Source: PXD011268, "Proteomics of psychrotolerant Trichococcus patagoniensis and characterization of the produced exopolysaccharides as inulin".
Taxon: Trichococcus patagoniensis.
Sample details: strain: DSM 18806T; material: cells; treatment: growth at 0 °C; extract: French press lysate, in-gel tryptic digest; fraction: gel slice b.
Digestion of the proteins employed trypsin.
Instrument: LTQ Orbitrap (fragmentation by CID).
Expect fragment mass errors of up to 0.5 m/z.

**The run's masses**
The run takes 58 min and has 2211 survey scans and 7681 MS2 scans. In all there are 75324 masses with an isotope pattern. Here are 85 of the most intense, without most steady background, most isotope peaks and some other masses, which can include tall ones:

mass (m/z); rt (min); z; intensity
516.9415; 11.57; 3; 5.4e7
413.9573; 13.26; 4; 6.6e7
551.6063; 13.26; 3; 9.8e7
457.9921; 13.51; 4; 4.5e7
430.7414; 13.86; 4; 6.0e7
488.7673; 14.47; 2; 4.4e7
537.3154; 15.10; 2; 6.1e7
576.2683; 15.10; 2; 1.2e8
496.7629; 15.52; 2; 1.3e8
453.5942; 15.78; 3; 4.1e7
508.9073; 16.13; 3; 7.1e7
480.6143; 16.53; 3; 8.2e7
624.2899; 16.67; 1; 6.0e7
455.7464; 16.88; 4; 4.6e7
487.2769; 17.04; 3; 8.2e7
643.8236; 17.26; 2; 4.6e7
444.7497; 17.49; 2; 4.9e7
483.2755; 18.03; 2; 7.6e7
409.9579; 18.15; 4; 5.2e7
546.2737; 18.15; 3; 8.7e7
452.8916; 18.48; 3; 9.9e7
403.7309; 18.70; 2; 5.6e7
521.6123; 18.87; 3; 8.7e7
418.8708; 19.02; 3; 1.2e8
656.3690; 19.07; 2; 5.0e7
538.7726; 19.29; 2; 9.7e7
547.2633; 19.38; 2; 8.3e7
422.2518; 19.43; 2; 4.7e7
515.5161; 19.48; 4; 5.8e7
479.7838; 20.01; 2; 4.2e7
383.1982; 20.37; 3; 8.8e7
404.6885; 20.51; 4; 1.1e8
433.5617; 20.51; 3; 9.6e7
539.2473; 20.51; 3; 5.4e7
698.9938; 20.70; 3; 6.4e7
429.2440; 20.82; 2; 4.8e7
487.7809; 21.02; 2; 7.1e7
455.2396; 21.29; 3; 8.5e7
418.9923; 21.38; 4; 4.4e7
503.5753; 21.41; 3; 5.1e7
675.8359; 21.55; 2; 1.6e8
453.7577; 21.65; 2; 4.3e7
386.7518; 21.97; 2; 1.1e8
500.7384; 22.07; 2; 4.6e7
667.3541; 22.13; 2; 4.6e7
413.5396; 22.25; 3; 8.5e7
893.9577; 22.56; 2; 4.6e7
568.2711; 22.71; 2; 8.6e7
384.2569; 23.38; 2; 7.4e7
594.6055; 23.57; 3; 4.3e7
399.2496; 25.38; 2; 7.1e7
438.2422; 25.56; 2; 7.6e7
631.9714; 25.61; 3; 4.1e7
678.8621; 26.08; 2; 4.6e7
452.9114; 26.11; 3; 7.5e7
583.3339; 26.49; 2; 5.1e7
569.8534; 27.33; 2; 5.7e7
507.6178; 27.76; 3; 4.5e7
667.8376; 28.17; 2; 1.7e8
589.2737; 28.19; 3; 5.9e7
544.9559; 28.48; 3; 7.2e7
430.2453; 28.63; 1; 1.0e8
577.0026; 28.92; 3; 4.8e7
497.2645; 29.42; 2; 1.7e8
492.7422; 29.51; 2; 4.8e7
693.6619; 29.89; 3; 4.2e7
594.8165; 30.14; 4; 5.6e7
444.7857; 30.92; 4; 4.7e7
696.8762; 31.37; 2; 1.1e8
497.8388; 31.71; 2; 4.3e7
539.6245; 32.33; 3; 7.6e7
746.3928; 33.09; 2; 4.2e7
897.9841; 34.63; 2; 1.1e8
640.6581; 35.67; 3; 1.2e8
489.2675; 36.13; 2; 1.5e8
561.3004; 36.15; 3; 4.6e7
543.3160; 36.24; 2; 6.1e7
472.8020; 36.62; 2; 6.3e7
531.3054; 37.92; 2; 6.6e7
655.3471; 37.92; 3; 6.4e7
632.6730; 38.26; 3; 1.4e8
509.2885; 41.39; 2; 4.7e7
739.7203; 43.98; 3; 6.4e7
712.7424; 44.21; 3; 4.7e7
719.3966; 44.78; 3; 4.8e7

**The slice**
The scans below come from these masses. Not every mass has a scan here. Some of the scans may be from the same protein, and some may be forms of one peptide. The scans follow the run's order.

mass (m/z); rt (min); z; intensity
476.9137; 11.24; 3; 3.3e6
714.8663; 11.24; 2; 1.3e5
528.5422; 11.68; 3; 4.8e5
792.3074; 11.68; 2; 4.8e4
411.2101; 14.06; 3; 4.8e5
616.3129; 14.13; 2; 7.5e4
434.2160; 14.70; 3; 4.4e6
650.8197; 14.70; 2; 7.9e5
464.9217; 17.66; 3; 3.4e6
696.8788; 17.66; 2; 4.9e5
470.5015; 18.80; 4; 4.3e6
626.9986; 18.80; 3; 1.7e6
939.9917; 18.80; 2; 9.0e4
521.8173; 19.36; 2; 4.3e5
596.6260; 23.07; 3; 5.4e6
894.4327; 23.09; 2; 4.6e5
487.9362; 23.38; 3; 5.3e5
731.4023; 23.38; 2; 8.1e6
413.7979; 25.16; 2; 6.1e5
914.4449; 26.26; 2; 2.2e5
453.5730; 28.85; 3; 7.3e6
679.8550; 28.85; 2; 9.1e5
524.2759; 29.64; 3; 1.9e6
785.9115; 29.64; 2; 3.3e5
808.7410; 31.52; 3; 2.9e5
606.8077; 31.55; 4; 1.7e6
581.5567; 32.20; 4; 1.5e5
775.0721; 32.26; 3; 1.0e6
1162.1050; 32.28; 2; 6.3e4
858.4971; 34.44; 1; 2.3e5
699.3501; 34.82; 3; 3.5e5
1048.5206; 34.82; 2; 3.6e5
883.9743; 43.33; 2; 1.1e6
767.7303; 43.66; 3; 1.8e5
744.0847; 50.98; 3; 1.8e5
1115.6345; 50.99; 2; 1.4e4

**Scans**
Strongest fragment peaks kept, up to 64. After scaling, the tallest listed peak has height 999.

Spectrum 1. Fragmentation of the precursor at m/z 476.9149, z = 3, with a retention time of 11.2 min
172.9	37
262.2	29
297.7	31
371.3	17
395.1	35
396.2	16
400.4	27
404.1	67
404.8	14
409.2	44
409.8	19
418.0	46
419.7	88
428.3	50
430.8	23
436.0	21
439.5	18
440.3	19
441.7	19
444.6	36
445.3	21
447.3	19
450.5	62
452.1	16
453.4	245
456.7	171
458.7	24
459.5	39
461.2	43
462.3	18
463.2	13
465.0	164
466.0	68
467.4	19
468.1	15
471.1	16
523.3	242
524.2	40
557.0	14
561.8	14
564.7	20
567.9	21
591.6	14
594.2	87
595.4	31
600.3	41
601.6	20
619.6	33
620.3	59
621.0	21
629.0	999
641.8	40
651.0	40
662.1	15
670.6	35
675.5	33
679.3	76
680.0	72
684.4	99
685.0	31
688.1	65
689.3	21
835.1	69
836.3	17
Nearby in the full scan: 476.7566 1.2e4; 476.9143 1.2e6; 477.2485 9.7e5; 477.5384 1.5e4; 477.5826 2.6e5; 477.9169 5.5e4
Fragment annotation:
523.3 → y4
594.2 → y5 +A
600.3 → y10 2+
629.0 → y11 2+ +G
679.3 → y12 2+ +T
172.9 → b2 +AT
688.1 → b7
835.1 → b8 +F
418.0 → b8 2+
641.8 → b12 2+
419.7 → y11 3+ or y7-NH3 2+
453.4 → y12 3+ or b9 2+
524.2 → y4 M+1
595.4 → y5 M+1
689.3 → b7 M+1
836.3 → b8 M+1
Assignment: ATGSKENFAGYRK (confidence 99%)
Source protein: DNA topoisomerase 1 (topA, A0A2T5IKX9)

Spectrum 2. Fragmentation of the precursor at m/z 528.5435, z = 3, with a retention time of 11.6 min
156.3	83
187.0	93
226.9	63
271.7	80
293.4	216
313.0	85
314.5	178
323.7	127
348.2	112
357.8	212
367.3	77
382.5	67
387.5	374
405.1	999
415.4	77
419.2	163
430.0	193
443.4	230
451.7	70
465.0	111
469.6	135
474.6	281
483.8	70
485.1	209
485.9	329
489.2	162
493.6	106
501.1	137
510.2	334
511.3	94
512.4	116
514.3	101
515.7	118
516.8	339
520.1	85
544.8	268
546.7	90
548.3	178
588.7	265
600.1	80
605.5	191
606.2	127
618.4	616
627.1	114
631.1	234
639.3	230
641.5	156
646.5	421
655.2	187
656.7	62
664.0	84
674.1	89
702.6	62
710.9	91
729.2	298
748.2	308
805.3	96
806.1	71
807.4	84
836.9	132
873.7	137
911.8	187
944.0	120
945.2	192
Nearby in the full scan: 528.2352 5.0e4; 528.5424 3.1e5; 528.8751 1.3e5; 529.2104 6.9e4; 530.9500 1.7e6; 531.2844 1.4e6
Fragment annotation:
489.2 → y4
618.4 → y5 +E
520.1 → y8 2+ +EYE
674.1 → b5
419.2 → b6 2+ +Y
483.8 → b7 2+ +E
548.3 → b8 2+ +E
655.2 → b10 2+ +DV
367.3 → b3-H2O
646.5 → b10-H2O 2+
Assignment: C[+57.0215]SHC[+57.0215]EYEEDVQK (confidence 99%)
Source protein: DNA topoisomerase 1 (topA, A0A2T5IKX9)

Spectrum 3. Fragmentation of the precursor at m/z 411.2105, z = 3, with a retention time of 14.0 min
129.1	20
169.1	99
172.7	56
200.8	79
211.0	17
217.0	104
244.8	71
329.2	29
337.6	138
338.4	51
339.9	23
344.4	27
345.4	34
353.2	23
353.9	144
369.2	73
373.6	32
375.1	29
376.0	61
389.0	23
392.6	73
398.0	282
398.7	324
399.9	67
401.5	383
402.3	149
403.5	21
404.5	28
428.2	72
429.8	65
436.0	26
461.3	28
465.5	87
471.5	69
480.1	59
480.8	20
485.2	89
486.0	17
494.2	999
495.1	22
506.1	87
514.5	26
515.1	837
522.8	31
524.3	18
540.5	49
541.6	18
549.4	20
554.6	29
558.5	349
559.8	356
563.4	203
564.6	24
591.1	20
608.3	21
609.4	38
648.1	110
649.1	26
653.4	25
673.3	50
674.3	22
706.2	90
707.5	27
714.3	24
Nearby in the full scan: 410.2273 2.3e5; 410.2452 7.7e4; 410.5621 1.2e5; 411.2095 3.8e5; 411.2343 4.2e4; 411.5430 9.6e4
Fragment annotation:
429.8 → y7 2+
494.2 → y8 2+ +E
559.8 → y9 2+ +M
461.3 → b4
558.5 → b5 +P
673.3 → b6 +D
485.2 → y8-H2O 2+
217.0 → a2
337.6 → y5 2+ or b6 2+
Assignment: LMESPDREVR (confidence 99%)
Source protein: Oligopeptidase F (C8U37_10175, A0A2T5IR12)

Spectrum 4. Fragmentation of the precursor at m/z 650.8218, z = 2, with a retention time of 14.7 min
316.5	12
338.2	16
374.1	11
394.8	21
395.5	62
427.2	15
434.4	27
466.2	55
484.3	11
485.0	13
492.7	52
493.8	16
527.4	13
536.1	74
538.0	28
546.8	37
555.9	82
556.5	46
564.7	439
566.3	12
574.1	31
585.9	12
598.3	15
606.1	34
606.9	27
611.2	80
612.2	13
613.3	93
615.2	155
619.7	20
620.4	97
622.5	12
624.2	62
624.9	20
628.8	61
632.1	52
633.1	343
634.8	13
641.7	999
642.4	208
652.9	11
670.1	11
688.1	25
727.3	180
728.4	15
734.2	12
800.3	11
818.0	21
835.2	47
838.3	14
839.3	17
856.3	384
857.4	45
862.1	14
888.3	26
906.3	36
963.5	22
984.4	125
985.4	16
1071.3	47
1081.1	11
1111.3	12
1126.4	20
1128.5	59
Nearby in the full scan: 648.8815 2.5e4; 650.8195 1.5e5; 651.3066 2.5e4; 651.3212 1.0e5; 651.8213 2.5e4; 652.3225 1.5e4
Compared with scan 1, the neutral mass is about 128.09 Da lighter. The peaks in common include scan 1's b8. Shifted by that mass, divided by the ion's charge: that scan's y5 to 466.2 (y4 here), y10 2+ to 536.1 (y9 2+ here), y11 2+ to 564.7 (y10 2+ here), y12 2+ to 615.2 (y11 2+ here).
Fragment annotation:
466.2 → y4
613.3 → y5 +F
727.3 → y6 +N
856.3 → y7 +E
984.4 → y8 +K
492.7 → y8 2+
536.1 → y9 2+ +S
1128.5 → y10 +G
564.7 → y10 2+
615.2 → y11 2+ +T
574.1 → b6
835.2 → b8 +NF
906.3 → b9 +A
963.5 → b10 +G
1126.4 → b11 +Y
555.9 → y10-H2O 2+
888.3 → b9-H2O
641.7 → prec-H2O 2+
728.4 → y6 M+1
857.4 → y7 M+1
985.4 → y8 M+1
Assignment: ATGSKENFAGYR (confidence 99%)
Source protein: DNA topoisomerase 1 (topA, A0A2T5IKX9)

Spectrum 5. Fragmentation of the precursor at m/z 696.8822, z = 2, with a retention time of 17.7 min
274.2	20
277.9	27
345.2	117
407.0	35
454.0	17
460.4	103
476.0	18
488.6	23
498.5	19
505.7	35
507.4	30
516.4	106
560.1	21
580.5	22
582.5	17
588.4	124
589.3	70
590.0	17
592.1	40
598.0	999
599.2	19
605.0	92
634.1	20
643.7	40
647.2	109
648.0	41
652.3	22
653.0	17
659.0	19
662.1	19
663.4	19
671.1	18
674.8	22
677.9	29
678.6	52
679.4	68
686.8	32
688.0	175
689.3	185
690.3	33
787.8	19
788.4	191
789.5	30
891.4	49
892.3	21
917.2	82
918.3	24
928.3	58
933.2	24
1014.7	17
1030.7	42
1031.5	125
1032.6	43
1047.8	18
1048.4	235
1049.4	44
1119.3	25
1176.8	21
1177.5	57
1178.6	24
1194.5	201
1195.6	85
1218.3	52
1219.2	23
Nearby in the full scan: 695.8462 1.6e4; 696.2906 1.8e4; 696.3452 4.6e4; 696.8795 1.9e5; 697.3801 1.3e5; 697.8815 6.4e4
Fragment annotation:
345.2 → y3 +AVR
460.4 → y4 +D
588.4 → y5 +K
689.3 → y6 +T
788.4 → y7 +V
917.2 → y8 +E
1031.5 → y9 +N
516.4 → y9 2+
1194.5 → y10 +Y
598.0 → y10 2+
647.2 → y11 2+ +V
605.0 → b5
1048.4 → b9
1177.5 → y10-NH3
688.0 → prec-H2O 2+
690.3 → y6 M+1
789.5 → y7 M+1
918.3 → y8 M+1
1032.6 → y9 M+1
1049.4 → b9 M+1
1178.6 → y10-NH3 M+1
1195.6 → y10 M+1
Assignment: VVYNEVTKDAVR (confidence 99%)
Source protein: DNA topoisomerase 1 (topA, A0A2T5IKX9)

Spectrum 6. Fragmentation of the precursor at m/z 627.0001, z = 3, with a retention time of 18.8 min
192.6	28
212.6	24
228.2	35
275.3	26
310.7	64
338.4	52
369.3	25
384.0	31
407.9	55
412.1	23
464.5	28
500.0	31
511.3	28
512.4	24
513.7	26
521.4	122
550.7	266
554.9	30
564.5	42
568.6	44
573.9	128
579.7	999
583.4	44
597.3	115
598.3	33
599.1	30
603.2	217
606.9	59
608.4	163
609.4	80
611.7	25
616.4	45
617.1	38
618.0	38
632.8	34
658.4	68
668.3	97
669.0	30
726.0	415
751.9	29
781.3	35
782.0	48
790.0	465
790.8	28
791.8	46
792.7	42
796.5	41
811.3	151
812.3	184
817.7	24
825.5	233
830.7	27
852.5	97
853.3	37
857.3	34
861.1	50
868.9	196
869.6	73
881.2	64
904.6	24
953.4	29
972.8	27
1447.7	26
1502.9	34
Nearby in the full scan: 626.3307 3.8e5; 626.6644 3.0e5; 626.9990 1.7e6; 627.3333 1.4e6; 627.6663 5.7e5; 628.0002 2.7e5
Fragment annotation:
658.4 → y6
464.5 → y8 2+ +IR
500.0 → y9 2+ +A
564.5 → y10 2+ +E
632.8 → y11 2+ +H
668.3 → y12 2+ +A
726.0 → y13 2+ +D
790.0 → y14 2+ +Q
825.5 → y15 2+ +A
550.7 → y15 3+
868.9 → y16 2+ +S
579.7 → y16 3+
904.6 → y17 2+ +A
881.2 → b9
369.3 → y3-H2O
573.9 → y16-H2O 3+
597.3 → b7-H2O
521.4 → y14-NH3 3+ or y14-H2O 3+
603.2 → y17 3+ or b12-NH3 2+
Assignment: AASAQDAHEAIRPSSVLR (confidence 99%)
Source protein: DNA topoisomerase 1 (topA, A0A2T5IKX9)

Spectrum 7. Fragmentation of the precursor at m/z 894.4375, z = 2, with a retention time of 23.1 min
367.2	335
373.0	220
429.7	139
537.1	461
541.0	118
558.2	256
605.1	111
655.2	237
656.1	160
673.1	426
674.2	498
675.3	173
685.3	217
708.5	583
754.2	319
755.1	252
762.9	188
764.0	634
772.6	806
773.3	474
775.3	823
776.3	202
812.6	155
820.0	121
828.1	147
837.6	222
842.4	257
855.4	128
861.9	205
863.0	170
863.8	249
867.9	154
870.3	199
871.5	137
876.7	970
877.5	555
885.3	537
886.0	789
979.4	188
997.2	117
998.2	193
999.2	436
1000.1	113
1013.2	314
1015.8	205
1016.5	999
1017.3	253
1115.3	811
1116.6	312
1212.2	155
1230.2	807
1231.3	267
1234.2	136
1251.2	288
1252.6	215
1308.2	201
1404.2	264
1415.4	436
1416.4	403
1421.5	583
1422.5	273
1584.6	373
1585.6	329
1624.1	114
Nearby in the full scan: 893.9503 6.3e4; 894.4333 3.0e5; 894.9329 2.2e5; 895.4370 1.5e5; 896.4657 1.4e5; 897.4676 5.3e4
Fragment annotation:
367.2 → y3 +YGK
537.1 → y5 +GL
674.2 → y6 +H
775.3 → y7 +T
1016.5 → y9 +QL
1115.3 → y10 +V
1230.2 → y11 +D
1415.4 → y13 +GQ
708.5 → y13 2+
773.3 → y14 2+ +E
837.6 → y15 2+ +E
373.0 → b3 +NEE
673.1 → b6 +GQD
1013.2 → b9 +VQL
1251.2 → b11 +TH
1308.2 → b12 +G
1421.5 → b13 +L
1584.6 → b14 +Y
870.3 → y8-H2O
541.0 → b5-NH3
655.2 → b6-H2O
754.2 → b7-H2O
558.2 → b5 or y10 2+
885.3 → prec-H2O 2+
675.3 → y6 M+1
776.3 → y7 M+1
871.5 → y8-H2O M+1
1017.3 → y9 M+1
1231.3 → y11 M+1
1416.4 → y13 M+1
1422.5 → b13 M+1
1585.6 → b14 M+1
Assignment: NEEGQDVQLTHGLYGK (confidence 99%)
Source protein: Oligopeptidase F (C8U37_10175, A0A2T5IR12)

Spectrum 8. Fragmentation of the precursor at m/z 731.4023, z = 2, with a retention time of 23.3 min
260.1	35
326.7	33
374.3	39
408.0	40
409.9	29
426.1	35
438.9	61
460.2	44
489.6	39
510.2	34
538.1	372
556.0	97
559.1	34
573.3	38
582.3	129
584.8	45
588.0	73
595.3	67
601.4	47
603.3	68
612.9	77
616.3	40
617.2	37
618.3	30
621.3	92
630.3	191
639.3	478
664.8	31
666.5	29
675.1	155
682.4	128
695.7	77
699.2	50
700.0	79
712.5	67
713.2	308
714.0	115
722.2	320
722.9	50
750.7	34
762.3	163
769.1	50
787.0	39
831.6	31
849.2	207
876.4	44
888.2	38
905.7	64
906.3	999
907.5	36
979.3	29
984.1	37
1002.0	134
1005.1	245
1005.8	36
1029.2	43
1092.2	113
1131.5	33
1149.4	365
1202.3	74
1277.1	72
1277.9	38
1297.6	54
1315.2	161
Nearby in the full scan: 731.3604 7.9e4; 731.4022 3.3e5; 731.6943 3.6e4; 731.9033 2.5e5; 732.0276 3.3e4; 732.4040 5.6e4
Fragment annotation:
260.1 → y2 +LK
460.2 → y4 +SL
588.0 → y5 +Q
675.1 → y6 +S
762.3 → y7 +S
849.2 → y8 +S
906.3 → y9 +G
1005.1 → y10 +V
1092.2 → y11 +S
1149.4 → y12 +G
639.3 → y13 2+ +Q
695.7 → y14 2+ +L
556.0 → b6
612.9 → b7 +G
700.0 → b8 +S
787.0 → b9 +S
1202.3 → b13
888.2 → y9-H2O
630.3 → y13-H2O 2+
438.9 → b5-H2O
538.1 → b6-H2O
769.1 → b9-H2O
984.1 → b11-H2O
722.2 → prec-H2O 2+
Assignment: ALQGSVGSSSQSLLK (confidence 99%)
Source protein: Oligopeptidase F (C8U37_10175, A0A2T5IR12)

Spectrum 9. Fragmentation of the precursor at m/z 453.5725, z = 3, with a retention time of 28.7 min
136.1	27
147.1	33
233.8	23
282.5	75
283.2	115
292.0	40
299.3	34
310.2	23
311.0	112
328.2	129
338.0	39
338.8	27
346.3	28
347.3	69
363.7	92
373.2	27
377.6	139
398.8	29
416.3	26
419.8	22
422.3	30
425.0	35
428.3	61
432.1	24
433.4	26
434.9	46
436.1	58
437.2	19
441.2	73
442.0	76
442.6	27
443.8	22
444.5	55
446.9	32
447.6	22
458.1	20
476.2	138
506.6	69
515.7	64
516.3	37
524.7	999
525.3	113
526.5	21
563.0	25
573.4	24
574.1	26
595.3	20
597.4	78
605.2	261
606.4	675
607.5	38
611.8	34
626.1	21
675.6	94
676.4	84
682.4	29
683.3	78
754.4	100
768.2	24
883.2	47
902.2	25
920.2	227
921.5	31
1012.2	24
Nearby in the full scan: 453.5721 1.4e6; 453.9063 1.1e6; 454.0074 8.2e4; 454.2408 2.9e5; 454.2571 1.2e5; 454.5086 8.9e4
Fragment annotation:
147.1 → y1 +K
347.3 → y3 +LS
476.2 → y4 +E
605.2 → y5 +E
920.2 → y8 +PFA
524.7 → y9 2+ +K
606.4 → y10 2+ +Y
311.0 → b2 +FY
683.3 → b5 +KPF
754.4 → b6 +A
377.6 → b6 2+
283.2 → a2
136.1 → imm Y
Assignment: FYKPFAEELSK (confidence 99%)
Source protein: DNA topoisomerase 1 (topA, A0A2T5IKX9)

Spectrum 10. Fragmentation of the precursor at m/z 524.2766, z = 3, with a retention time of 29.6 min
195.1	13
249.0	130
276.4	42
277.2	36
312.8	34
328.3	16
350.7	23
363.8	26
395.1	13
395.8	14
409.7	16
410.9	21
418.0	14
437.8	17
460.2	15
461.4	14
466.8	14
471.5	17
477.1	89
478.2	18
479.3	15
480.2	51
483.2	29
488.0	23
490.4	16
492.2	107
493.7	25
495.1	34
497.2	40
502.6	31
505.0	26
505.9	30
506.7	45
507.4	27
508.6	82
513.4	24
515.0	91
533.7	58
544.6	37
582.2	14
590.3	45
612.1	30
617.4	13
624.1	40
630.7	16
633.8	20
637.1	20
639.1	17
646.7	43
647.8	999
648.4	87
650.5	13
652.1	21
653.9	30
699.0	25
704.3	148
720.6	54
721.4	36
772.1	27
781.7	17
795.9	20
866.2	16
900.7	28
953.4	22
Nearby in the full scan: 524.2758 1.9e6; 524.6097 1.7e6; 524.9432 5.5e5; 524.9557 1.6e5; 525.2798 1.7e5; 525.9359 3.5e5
Fragment annotation:
495.1 → y4
624.1 → y5 +E
953.4 → y8 +SNK
533.7 → y9 2+ +I
647.8 → y11 2+ +DL
249.0 → a2
Assignment: YLDLISNKESFNK (confidence 99%)
Source protein: Lysine--tRNA ligase (lysS, A0A2T5IPC8)

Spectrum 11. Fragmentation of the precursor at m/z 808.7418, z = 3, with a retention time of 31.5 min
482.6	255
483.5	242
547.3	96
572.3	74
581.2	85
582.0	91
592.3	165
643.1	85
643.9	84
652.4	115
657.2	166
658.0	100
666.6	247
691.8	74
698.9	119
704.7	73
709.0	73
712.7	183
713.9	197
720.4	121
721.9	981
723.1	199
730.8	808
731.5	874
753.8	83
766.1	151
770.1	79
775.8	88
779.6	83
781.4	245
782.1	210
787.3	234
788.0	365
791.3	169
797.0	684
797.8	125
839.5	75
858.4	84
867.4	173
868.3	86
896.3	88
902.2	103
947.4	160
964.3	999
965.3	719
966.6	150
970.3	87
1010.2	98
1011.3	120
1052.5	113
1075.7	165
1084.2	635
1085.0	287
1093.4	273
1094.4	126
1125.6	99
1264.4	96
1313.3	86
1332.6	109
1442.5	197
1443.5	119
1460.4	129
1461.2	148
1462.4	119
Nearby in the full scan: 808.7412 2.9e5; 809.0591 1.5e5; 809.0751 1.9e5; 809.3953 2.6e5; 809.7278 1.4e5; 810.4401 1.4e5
Fragment annotation:
592.3 → y5
720.4 → y6 +Q
867.4 → y7 +F
964.3 → y8 +P
1093.4 → y9 +E
547.3 → y9 2+
839.5 → y14 2+
896.3 → y15 2+ +L
1084.2 → y18 2+ +M[+15.9949]QT
581.2 → b9 2+
666.6 → b11 2+ +GI
730.8 → b12 2+ +E
779.6 → b13 2+ +P
1125.6 → b19 2+
947.4 → y8-NH3
572.3 → b9-H2O 2+
721.9 → b12-H2O 2+
770.1 → b13-H2O 2+
868.3 → y7 M+1
965.3 → y8 M+1
1094.4 → y9 M+1
Assignment: EKM[+15.9949]QTLREEGIEPFQNGFVR (confidence 99%)
Source protein: Lysine--tRNA ligase (lysS, A0A2T5IPC8)

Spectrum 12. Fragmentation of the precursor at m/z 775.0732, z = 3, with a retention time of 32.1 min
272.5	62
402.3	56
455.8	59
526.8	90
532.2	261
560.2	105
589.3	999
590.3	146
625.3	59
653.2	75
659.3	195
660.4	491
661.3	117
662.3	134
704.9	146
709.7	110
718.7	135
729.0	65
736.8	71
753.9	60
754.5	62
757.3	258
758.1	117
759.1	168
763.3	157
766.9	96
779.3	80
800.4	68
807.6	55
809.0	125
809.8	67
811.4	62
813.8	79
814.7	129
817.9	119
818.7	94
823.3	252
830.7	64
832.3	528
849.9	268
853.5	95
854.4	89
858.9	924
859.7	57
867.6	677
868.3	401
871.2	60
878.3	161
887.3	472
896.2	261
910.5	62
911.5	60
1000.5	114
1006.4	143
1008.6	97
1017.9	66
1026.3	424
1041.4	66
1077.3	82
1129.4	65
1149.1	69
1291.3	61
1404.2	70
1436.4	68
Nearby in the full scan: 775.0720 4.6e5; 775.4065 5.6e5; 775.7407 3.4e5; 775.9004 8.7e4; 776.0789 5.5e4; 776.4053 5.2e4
Fragment annotation:
532.2 → y4
589.3 → y5 +G
660.4 → y6 +A
887.3 → y8 +NL
1000.5 → y9 +I
1129.4 → y10 +E
560.2 → b6
659.3 → b7 +V
662.3 → b13 2+
718.7 → b14 2+ +I
832.3 → b16 2+ +NL
867.6 → b17 2+ +A
1026.3 → b20 2+ +GPY
766.9 → b15-H2O 2+
823.3 → b16-H2O 2+
858.9 → b17-H2O 2+
590.3 → y5 M+1
661.3 → y6 M+1
Assignment: VKGSSTVVYDGTEINLAGPYPR (confidence 90%)
Source protein: Lysine--tRNA ligase (lysS, A0A2T5IPC8)

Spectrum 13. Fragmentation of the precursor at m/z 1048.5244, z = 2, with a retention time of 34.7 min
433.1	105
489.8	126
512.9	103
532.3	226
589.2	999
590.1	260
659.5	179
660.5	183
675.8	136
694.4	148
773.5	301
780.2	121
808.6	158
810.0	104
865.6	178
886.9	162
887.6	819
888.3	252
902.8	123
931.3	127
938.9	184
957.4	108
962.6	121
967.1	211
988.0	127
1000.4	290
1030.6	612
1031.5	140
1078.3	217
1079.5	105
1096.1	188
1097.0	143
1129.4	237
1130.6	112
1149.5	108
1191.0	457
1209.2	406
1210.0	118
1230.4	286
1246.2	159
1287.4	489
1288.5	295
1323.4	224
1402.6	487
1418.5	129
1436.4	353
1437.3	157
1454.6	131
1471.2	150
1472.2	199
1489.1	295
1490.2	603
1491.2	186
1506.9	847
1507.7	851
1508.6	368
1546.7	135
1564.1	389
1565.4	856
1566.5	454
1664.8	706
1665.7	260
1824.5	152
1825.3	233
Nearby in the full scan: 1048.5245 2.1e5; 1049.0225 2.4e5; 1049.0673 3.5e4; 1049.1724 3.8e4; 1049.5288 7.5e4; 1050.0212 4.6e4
Compared with scan 12, this peptide measures about 227.16 Da lighter. Recurring here: that scan's y4, y5, y6, y8, y9 and y10.
Fragment annotation:
532.3 → y4
589.2 → y5 +G
660.5 → y6 +A
773.5 → y7 +L
887.6 → y8 +N
1000.4 → y9 +I
1129.4 → y10 +E
1230.4 → y11 +T
1287.4 → y12 +G
1402.6 → y13 +D
1565.4 → y14 +Y
1664.8 → y15 +V
694.4 → b7
1209.2 → b12
1323.4 → b13 +N
1436.4 → b14 +L
1507.7 → b15 +A
1078.3 → b11-H2O
1418.5 → b14-H2O
1546.7 → b16-H2O
590.1 → y5 M+1
1288.5 → y12 M+1
1437.3 → b14 M+1
1508.6 → b15 M+1
1566.5 → y14 M+1
1665.7 → y15 M+1
Assignment: GSSTVVYDGTEINLAGPYPR (confidence 99%)
Source protein: Lysine--tRNA ligase (lysS, A0A2T5IPC8)

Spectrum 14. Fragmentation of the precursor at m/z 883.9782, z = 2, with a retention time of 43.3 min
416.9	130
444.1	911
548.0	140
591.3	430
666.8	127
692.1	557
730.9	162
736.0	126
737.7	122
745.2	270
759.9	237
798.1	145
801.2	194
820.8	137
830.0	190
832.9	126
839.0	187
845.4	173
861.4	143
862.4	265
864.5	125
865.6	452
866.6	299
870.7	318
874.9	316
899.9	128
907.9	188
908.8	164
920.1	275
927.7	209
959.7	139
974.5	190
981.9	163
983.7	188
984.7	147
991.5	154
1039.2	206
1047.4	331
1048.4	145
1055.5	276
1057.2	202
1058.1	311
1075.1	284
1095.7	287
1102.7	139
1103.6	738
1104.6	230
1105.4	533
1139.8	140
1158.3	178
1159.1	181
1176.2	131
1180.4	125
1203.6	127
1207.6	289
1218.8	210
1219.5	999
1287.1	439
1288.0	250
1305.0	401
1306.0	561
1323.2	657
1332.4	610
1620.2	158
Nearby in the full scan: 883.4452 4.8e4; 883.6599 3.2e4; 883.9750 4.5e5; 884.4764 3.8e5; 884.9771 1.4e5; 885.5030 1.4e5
Fragment annotation:
444.1 → y4
591.3 → y5 +F
692.1 → y6 +T
920.1 → y8 +DI
991.5 → y9 +A
1105.4 → y10 +N
1219.5 → y11 +N
1332.4 → y12 +L
666.8 → y12 2+
759.9 → y14 2+ +SV
548.0 → b5
1075.1 → b10
1176.2 → b11 +T
1323.2 → b12 +F
416.9 → b4-H2O
830.0 → b8-NH3
1057.2 → b10-H2O
1158.3 → b11-H2O
874.9 → prec-H2O 2+
Assignment: TFSVLNNADITFPTVK (confidence 99%)
Source protein: Oligopeptidase F (C8U37_10175, A0A2T5IR12)

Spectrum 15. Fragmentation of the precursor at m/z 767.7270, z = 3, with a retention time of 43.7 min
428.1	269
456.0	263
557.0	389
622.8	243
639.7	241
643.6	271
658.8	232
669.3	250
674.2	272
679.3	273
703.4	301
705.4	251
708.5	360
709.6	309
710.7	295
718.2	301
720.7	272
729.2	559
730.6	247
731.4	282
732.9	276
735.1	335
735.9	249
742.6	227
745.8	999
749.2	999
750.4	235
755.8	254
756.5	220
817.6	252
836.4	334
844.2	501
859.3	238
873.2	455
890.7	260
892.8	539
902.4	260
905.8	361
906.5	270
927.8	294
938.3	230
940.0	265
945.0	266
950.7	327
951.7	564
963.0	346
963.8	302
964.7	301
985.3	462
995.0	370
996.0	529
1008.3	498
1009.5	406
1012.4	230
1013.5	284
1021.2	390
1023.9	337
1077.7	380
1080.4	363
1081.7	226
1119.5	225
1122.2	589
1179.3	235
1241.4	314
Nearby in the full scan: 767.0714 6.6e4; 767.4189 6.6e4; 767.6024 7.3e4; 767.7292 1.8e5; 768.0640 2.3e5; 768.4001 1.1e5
Fragment annotation:
674.2 → y6
844.2 → y8 +GI
1122.2 → y10 +YD
938.3 → y17 2+
996.0 → y18 2+ +D
1080.4 → b9
1179.3 → b10 +V
729.2 → b12 2+ +YD
1021.2 → b18 2+
428.1 → y4-H2O
1012.4 → b18-H2O 2+
1077.7 → y19 2+ or b19 2+
Assignment: FYDIQDGKIVYDGIDIADIK (confidence 99%)
Source protein: ATP-binding cassette subfamily B protein (C8U37_103190, A0A2T5IPP5)

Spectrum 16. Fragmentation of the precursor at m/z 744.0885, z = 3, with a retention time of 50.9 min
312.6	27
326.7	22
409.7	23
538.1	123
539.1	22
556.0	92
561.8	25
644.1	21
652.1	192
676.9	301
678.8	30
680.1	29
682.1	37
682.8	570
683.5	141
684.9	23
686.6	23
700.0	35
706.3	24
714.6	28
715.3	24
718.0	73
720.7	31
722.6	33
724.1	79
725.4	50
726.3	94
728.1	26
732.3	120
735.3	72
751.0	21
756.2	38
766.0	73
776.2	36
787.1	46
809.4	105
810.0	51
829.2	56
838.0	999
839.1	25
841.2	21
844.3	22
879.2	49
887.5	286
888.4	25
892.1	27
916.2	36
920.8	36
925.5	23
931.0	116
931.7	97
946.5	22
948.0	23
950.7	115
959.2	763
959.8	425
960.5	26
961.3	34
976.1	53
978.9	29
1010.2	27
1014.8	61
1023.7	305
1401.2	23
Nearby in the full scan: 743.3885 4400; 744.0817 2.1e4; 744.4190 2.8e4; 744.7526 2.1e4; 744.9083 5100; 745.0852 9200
Fragment annotation:
678.8 → y12 2+
766.0 → y14 2+ +SS
809.4 → y15 2+ +S
838.0 → y16 2+ +G
887.5 → y17 2+ +V
931.0 → y18 2+ +S
959.2 → y19 2+ +G
1023.7 → y20 2+ +Q
682.8 → y20 3+
751.0 → b16 2+
950.7 → y19-H2O 2+
676.9 → y20-H2O 3+
538.1 → b6-H2O
683.5 → b8-NH3
539.1 → b6-H2O M+1
Assignment: ALQGSVGSSSQSLLKGIEEVLK (confidence 99%)
Source protein: Oligopeptidase F (C8U37_10175, A0A2T5IR12)

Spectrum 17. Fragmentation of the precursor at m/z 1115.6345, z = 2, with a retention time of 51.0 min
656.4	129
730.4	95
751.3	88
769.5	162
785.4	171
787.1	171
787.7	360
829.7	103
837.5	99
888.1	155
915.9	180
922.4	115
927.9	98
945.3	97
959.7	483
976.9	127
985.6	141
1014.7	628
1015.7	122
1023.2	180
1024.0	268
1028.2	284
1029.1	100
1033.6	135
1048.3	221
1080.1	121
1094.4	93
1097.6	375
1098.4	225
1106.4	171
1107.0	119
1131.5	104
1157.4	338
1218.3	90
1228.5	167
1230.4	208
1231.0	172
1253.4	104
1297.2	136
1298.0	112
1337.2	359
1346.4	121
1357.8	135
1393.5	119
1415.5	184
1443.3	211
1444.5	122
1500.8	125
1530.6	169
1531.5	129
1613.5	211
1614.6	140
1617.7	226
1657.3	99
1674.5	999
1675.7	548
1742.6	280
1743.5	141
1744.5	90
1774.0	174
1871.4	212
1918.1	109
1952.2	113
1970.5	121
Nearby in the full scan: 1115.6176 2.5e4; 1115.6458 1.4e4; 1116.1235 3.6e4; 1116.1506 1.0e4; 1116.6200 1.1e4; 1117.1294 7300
Against scan 8, this peptide measures about 768.46 Da heavier. Shifted by that mass: that scan's y2 to 1028.2 (y9 here), y4 to 1228.5 (y11 here), y7 to 1530.6 (y14 here), y8 to 1617.7 (y15 here), y9 to 1674.5 (y16 here).
Fragment annotation:
730.4 → y6
1028.2 → y9 +LKG
1228.5 → y11 +SL
1530.6 → y14 +SSQ
1617.7 → y15 +S
1674.5 → y16 +G
959.7 → y19 2+ +GSV
1023.2 → y20 2+ +Q
1080.1 → y21 2+ +L
1613.5 → b17
1742.6 → b18 +E
787.1 → b9 or y7
1106.4 → prec-H2O 2+
1029.1 → y9 M+1
1531.5 → y14 M+1
1614.6 → b17 M+1
1675.7 → y16 M+1
1743.5 → b18 M+1
Assignment: ALQGSVGSSSQSLLKGIEEVLK (confidence 90%)
Source protein: Oligopeptidase F (C8U37_10175, A0A2T5IR12)

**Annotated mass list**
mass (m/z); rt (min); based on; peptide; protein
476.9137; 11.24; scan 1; ATGSKENFAGYRK; topA
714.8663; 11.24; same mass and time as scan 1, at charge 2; ATGSKENFAGYRK; topA
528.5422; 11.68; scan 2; C[+57.0215]SHC[+57.0215]EYEEDVQK; topA
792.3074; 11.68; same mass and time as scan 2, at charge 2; C[+57.0215]SHC[+57.0215]EYEEDVQK; topA
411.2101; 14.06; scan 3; LMESPDREVR; Oligopeptidase F (A0A2T5IR12)
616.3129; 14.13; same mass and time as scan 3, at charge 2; LMESPDREVR; Oligopeptidase F (A0A2T5IR12)
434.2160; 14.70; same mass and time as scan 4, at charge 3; ATGSKENFAGYR; topA
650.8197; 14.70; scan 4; ATGSKENFAGYR; topA
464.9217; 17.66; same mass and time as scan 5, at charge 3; VVYNEVTKDAVR; topA
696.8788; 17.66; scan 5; VVYNEVTKDAVR; topA
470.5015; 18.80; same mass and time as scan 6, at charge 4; AASAQDAHEAIRPSSVLR; topA
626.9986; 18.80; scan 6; AASAQDAHEAIRPSSVLR; topA
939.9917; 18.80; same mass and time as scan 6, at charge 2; AASAQDAHEAIRPSSVLR; topA
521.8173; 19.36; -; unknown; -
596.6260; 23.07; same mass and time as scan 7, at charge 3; NEEGQDVQLTHGLYGK; Oligopeptidase F (A0A2T5IR12)
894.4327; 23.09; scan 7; NEEGQDVQLTHGLYGK; Oligopeptidase F (A0A2T5IR12)
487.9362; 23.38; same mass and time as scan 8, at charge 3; ALQGSVGSSSQSLLK; Oligopeptidase F (A0A2T5IR12)
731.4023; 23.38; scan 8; ALQGSVGSSSQSLLK; Oligopeptidase F (A0A2T5IR12)
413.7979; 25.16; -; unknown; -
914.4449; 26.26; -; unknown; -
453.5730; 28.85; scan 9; FYKPFAEELSK; topA
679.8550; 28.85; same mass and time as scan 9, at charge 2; FYKPFAEELSK; topA
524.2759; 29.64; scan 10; YLDLISNKESFNK; lysS
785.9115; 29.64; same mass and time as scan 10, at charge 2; YLDLISNKESFNK; lysS
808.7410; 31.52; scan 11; EKM[+15.9949]QTLREEGIEPFQNGFVR; lysS
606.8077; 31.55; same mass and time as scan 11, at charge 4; EKM[+15.9949]QTLREEGIEPFQNGFVR; lysS
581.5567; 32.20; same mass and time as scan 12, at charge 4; VKGSSTVVYDGTEINLAGPYPR; lysS
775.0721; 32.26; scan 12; VKGSSTVVYDGTEINLAGPYPR; lysS
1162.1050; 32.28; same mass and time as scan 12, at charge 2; VKGSSTVVYDGTEINLAGPYPR; lysS
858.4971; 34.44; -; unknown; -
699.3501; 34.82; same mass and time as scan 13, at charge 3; GSSTVVYDGTEINLAGPYPR; lysS
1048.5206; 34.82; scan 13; GSSTVVYDGTEINLAGPYPR; lysS
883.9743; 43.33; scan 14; TFSVLNNADITFPTVK; Oligopeptidase F (A0A2T5IR12)
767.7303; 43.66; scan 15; FYDIQDGKIVYDGIDIADIK; ATP-binding cassette subfamily B protein (A0A2T5IPP5)
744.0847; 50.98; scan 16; ALQGSVGSSSQSLLKGIEEVLK; Oligopeptidase F (A0A2T5IR12)
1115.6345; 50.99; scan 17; ALQGSVGSSSQSLLKGIEEVLK; Oligopeptidase F (A0A2T5IR12)

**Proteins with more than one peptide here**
- Scans 1, 2, 4, 5, 6 and 9: 6 peptides of DNA topoisomerase 1 (topA, A0A2T5IKX9). These scans cover residues 109-120, 338-355, 405-417, 548-558 and 678-689 of its 689 residues.
- Scans 3, 7, 8, 14, 16 and 17: 5 peptides of Oligopeptidase F (C8U37_10175, A0A2T5IR12). These scans cover residues 47-68 and 175-216 of its 605 residues.
- Scans 10, 11, 12 and 13: 4 peptides of Lysine--tRNA ligase (lysS, A0A2T5IPC8). These scans cover residues 19-38, 167-179 and 301-322 of its 501 residues.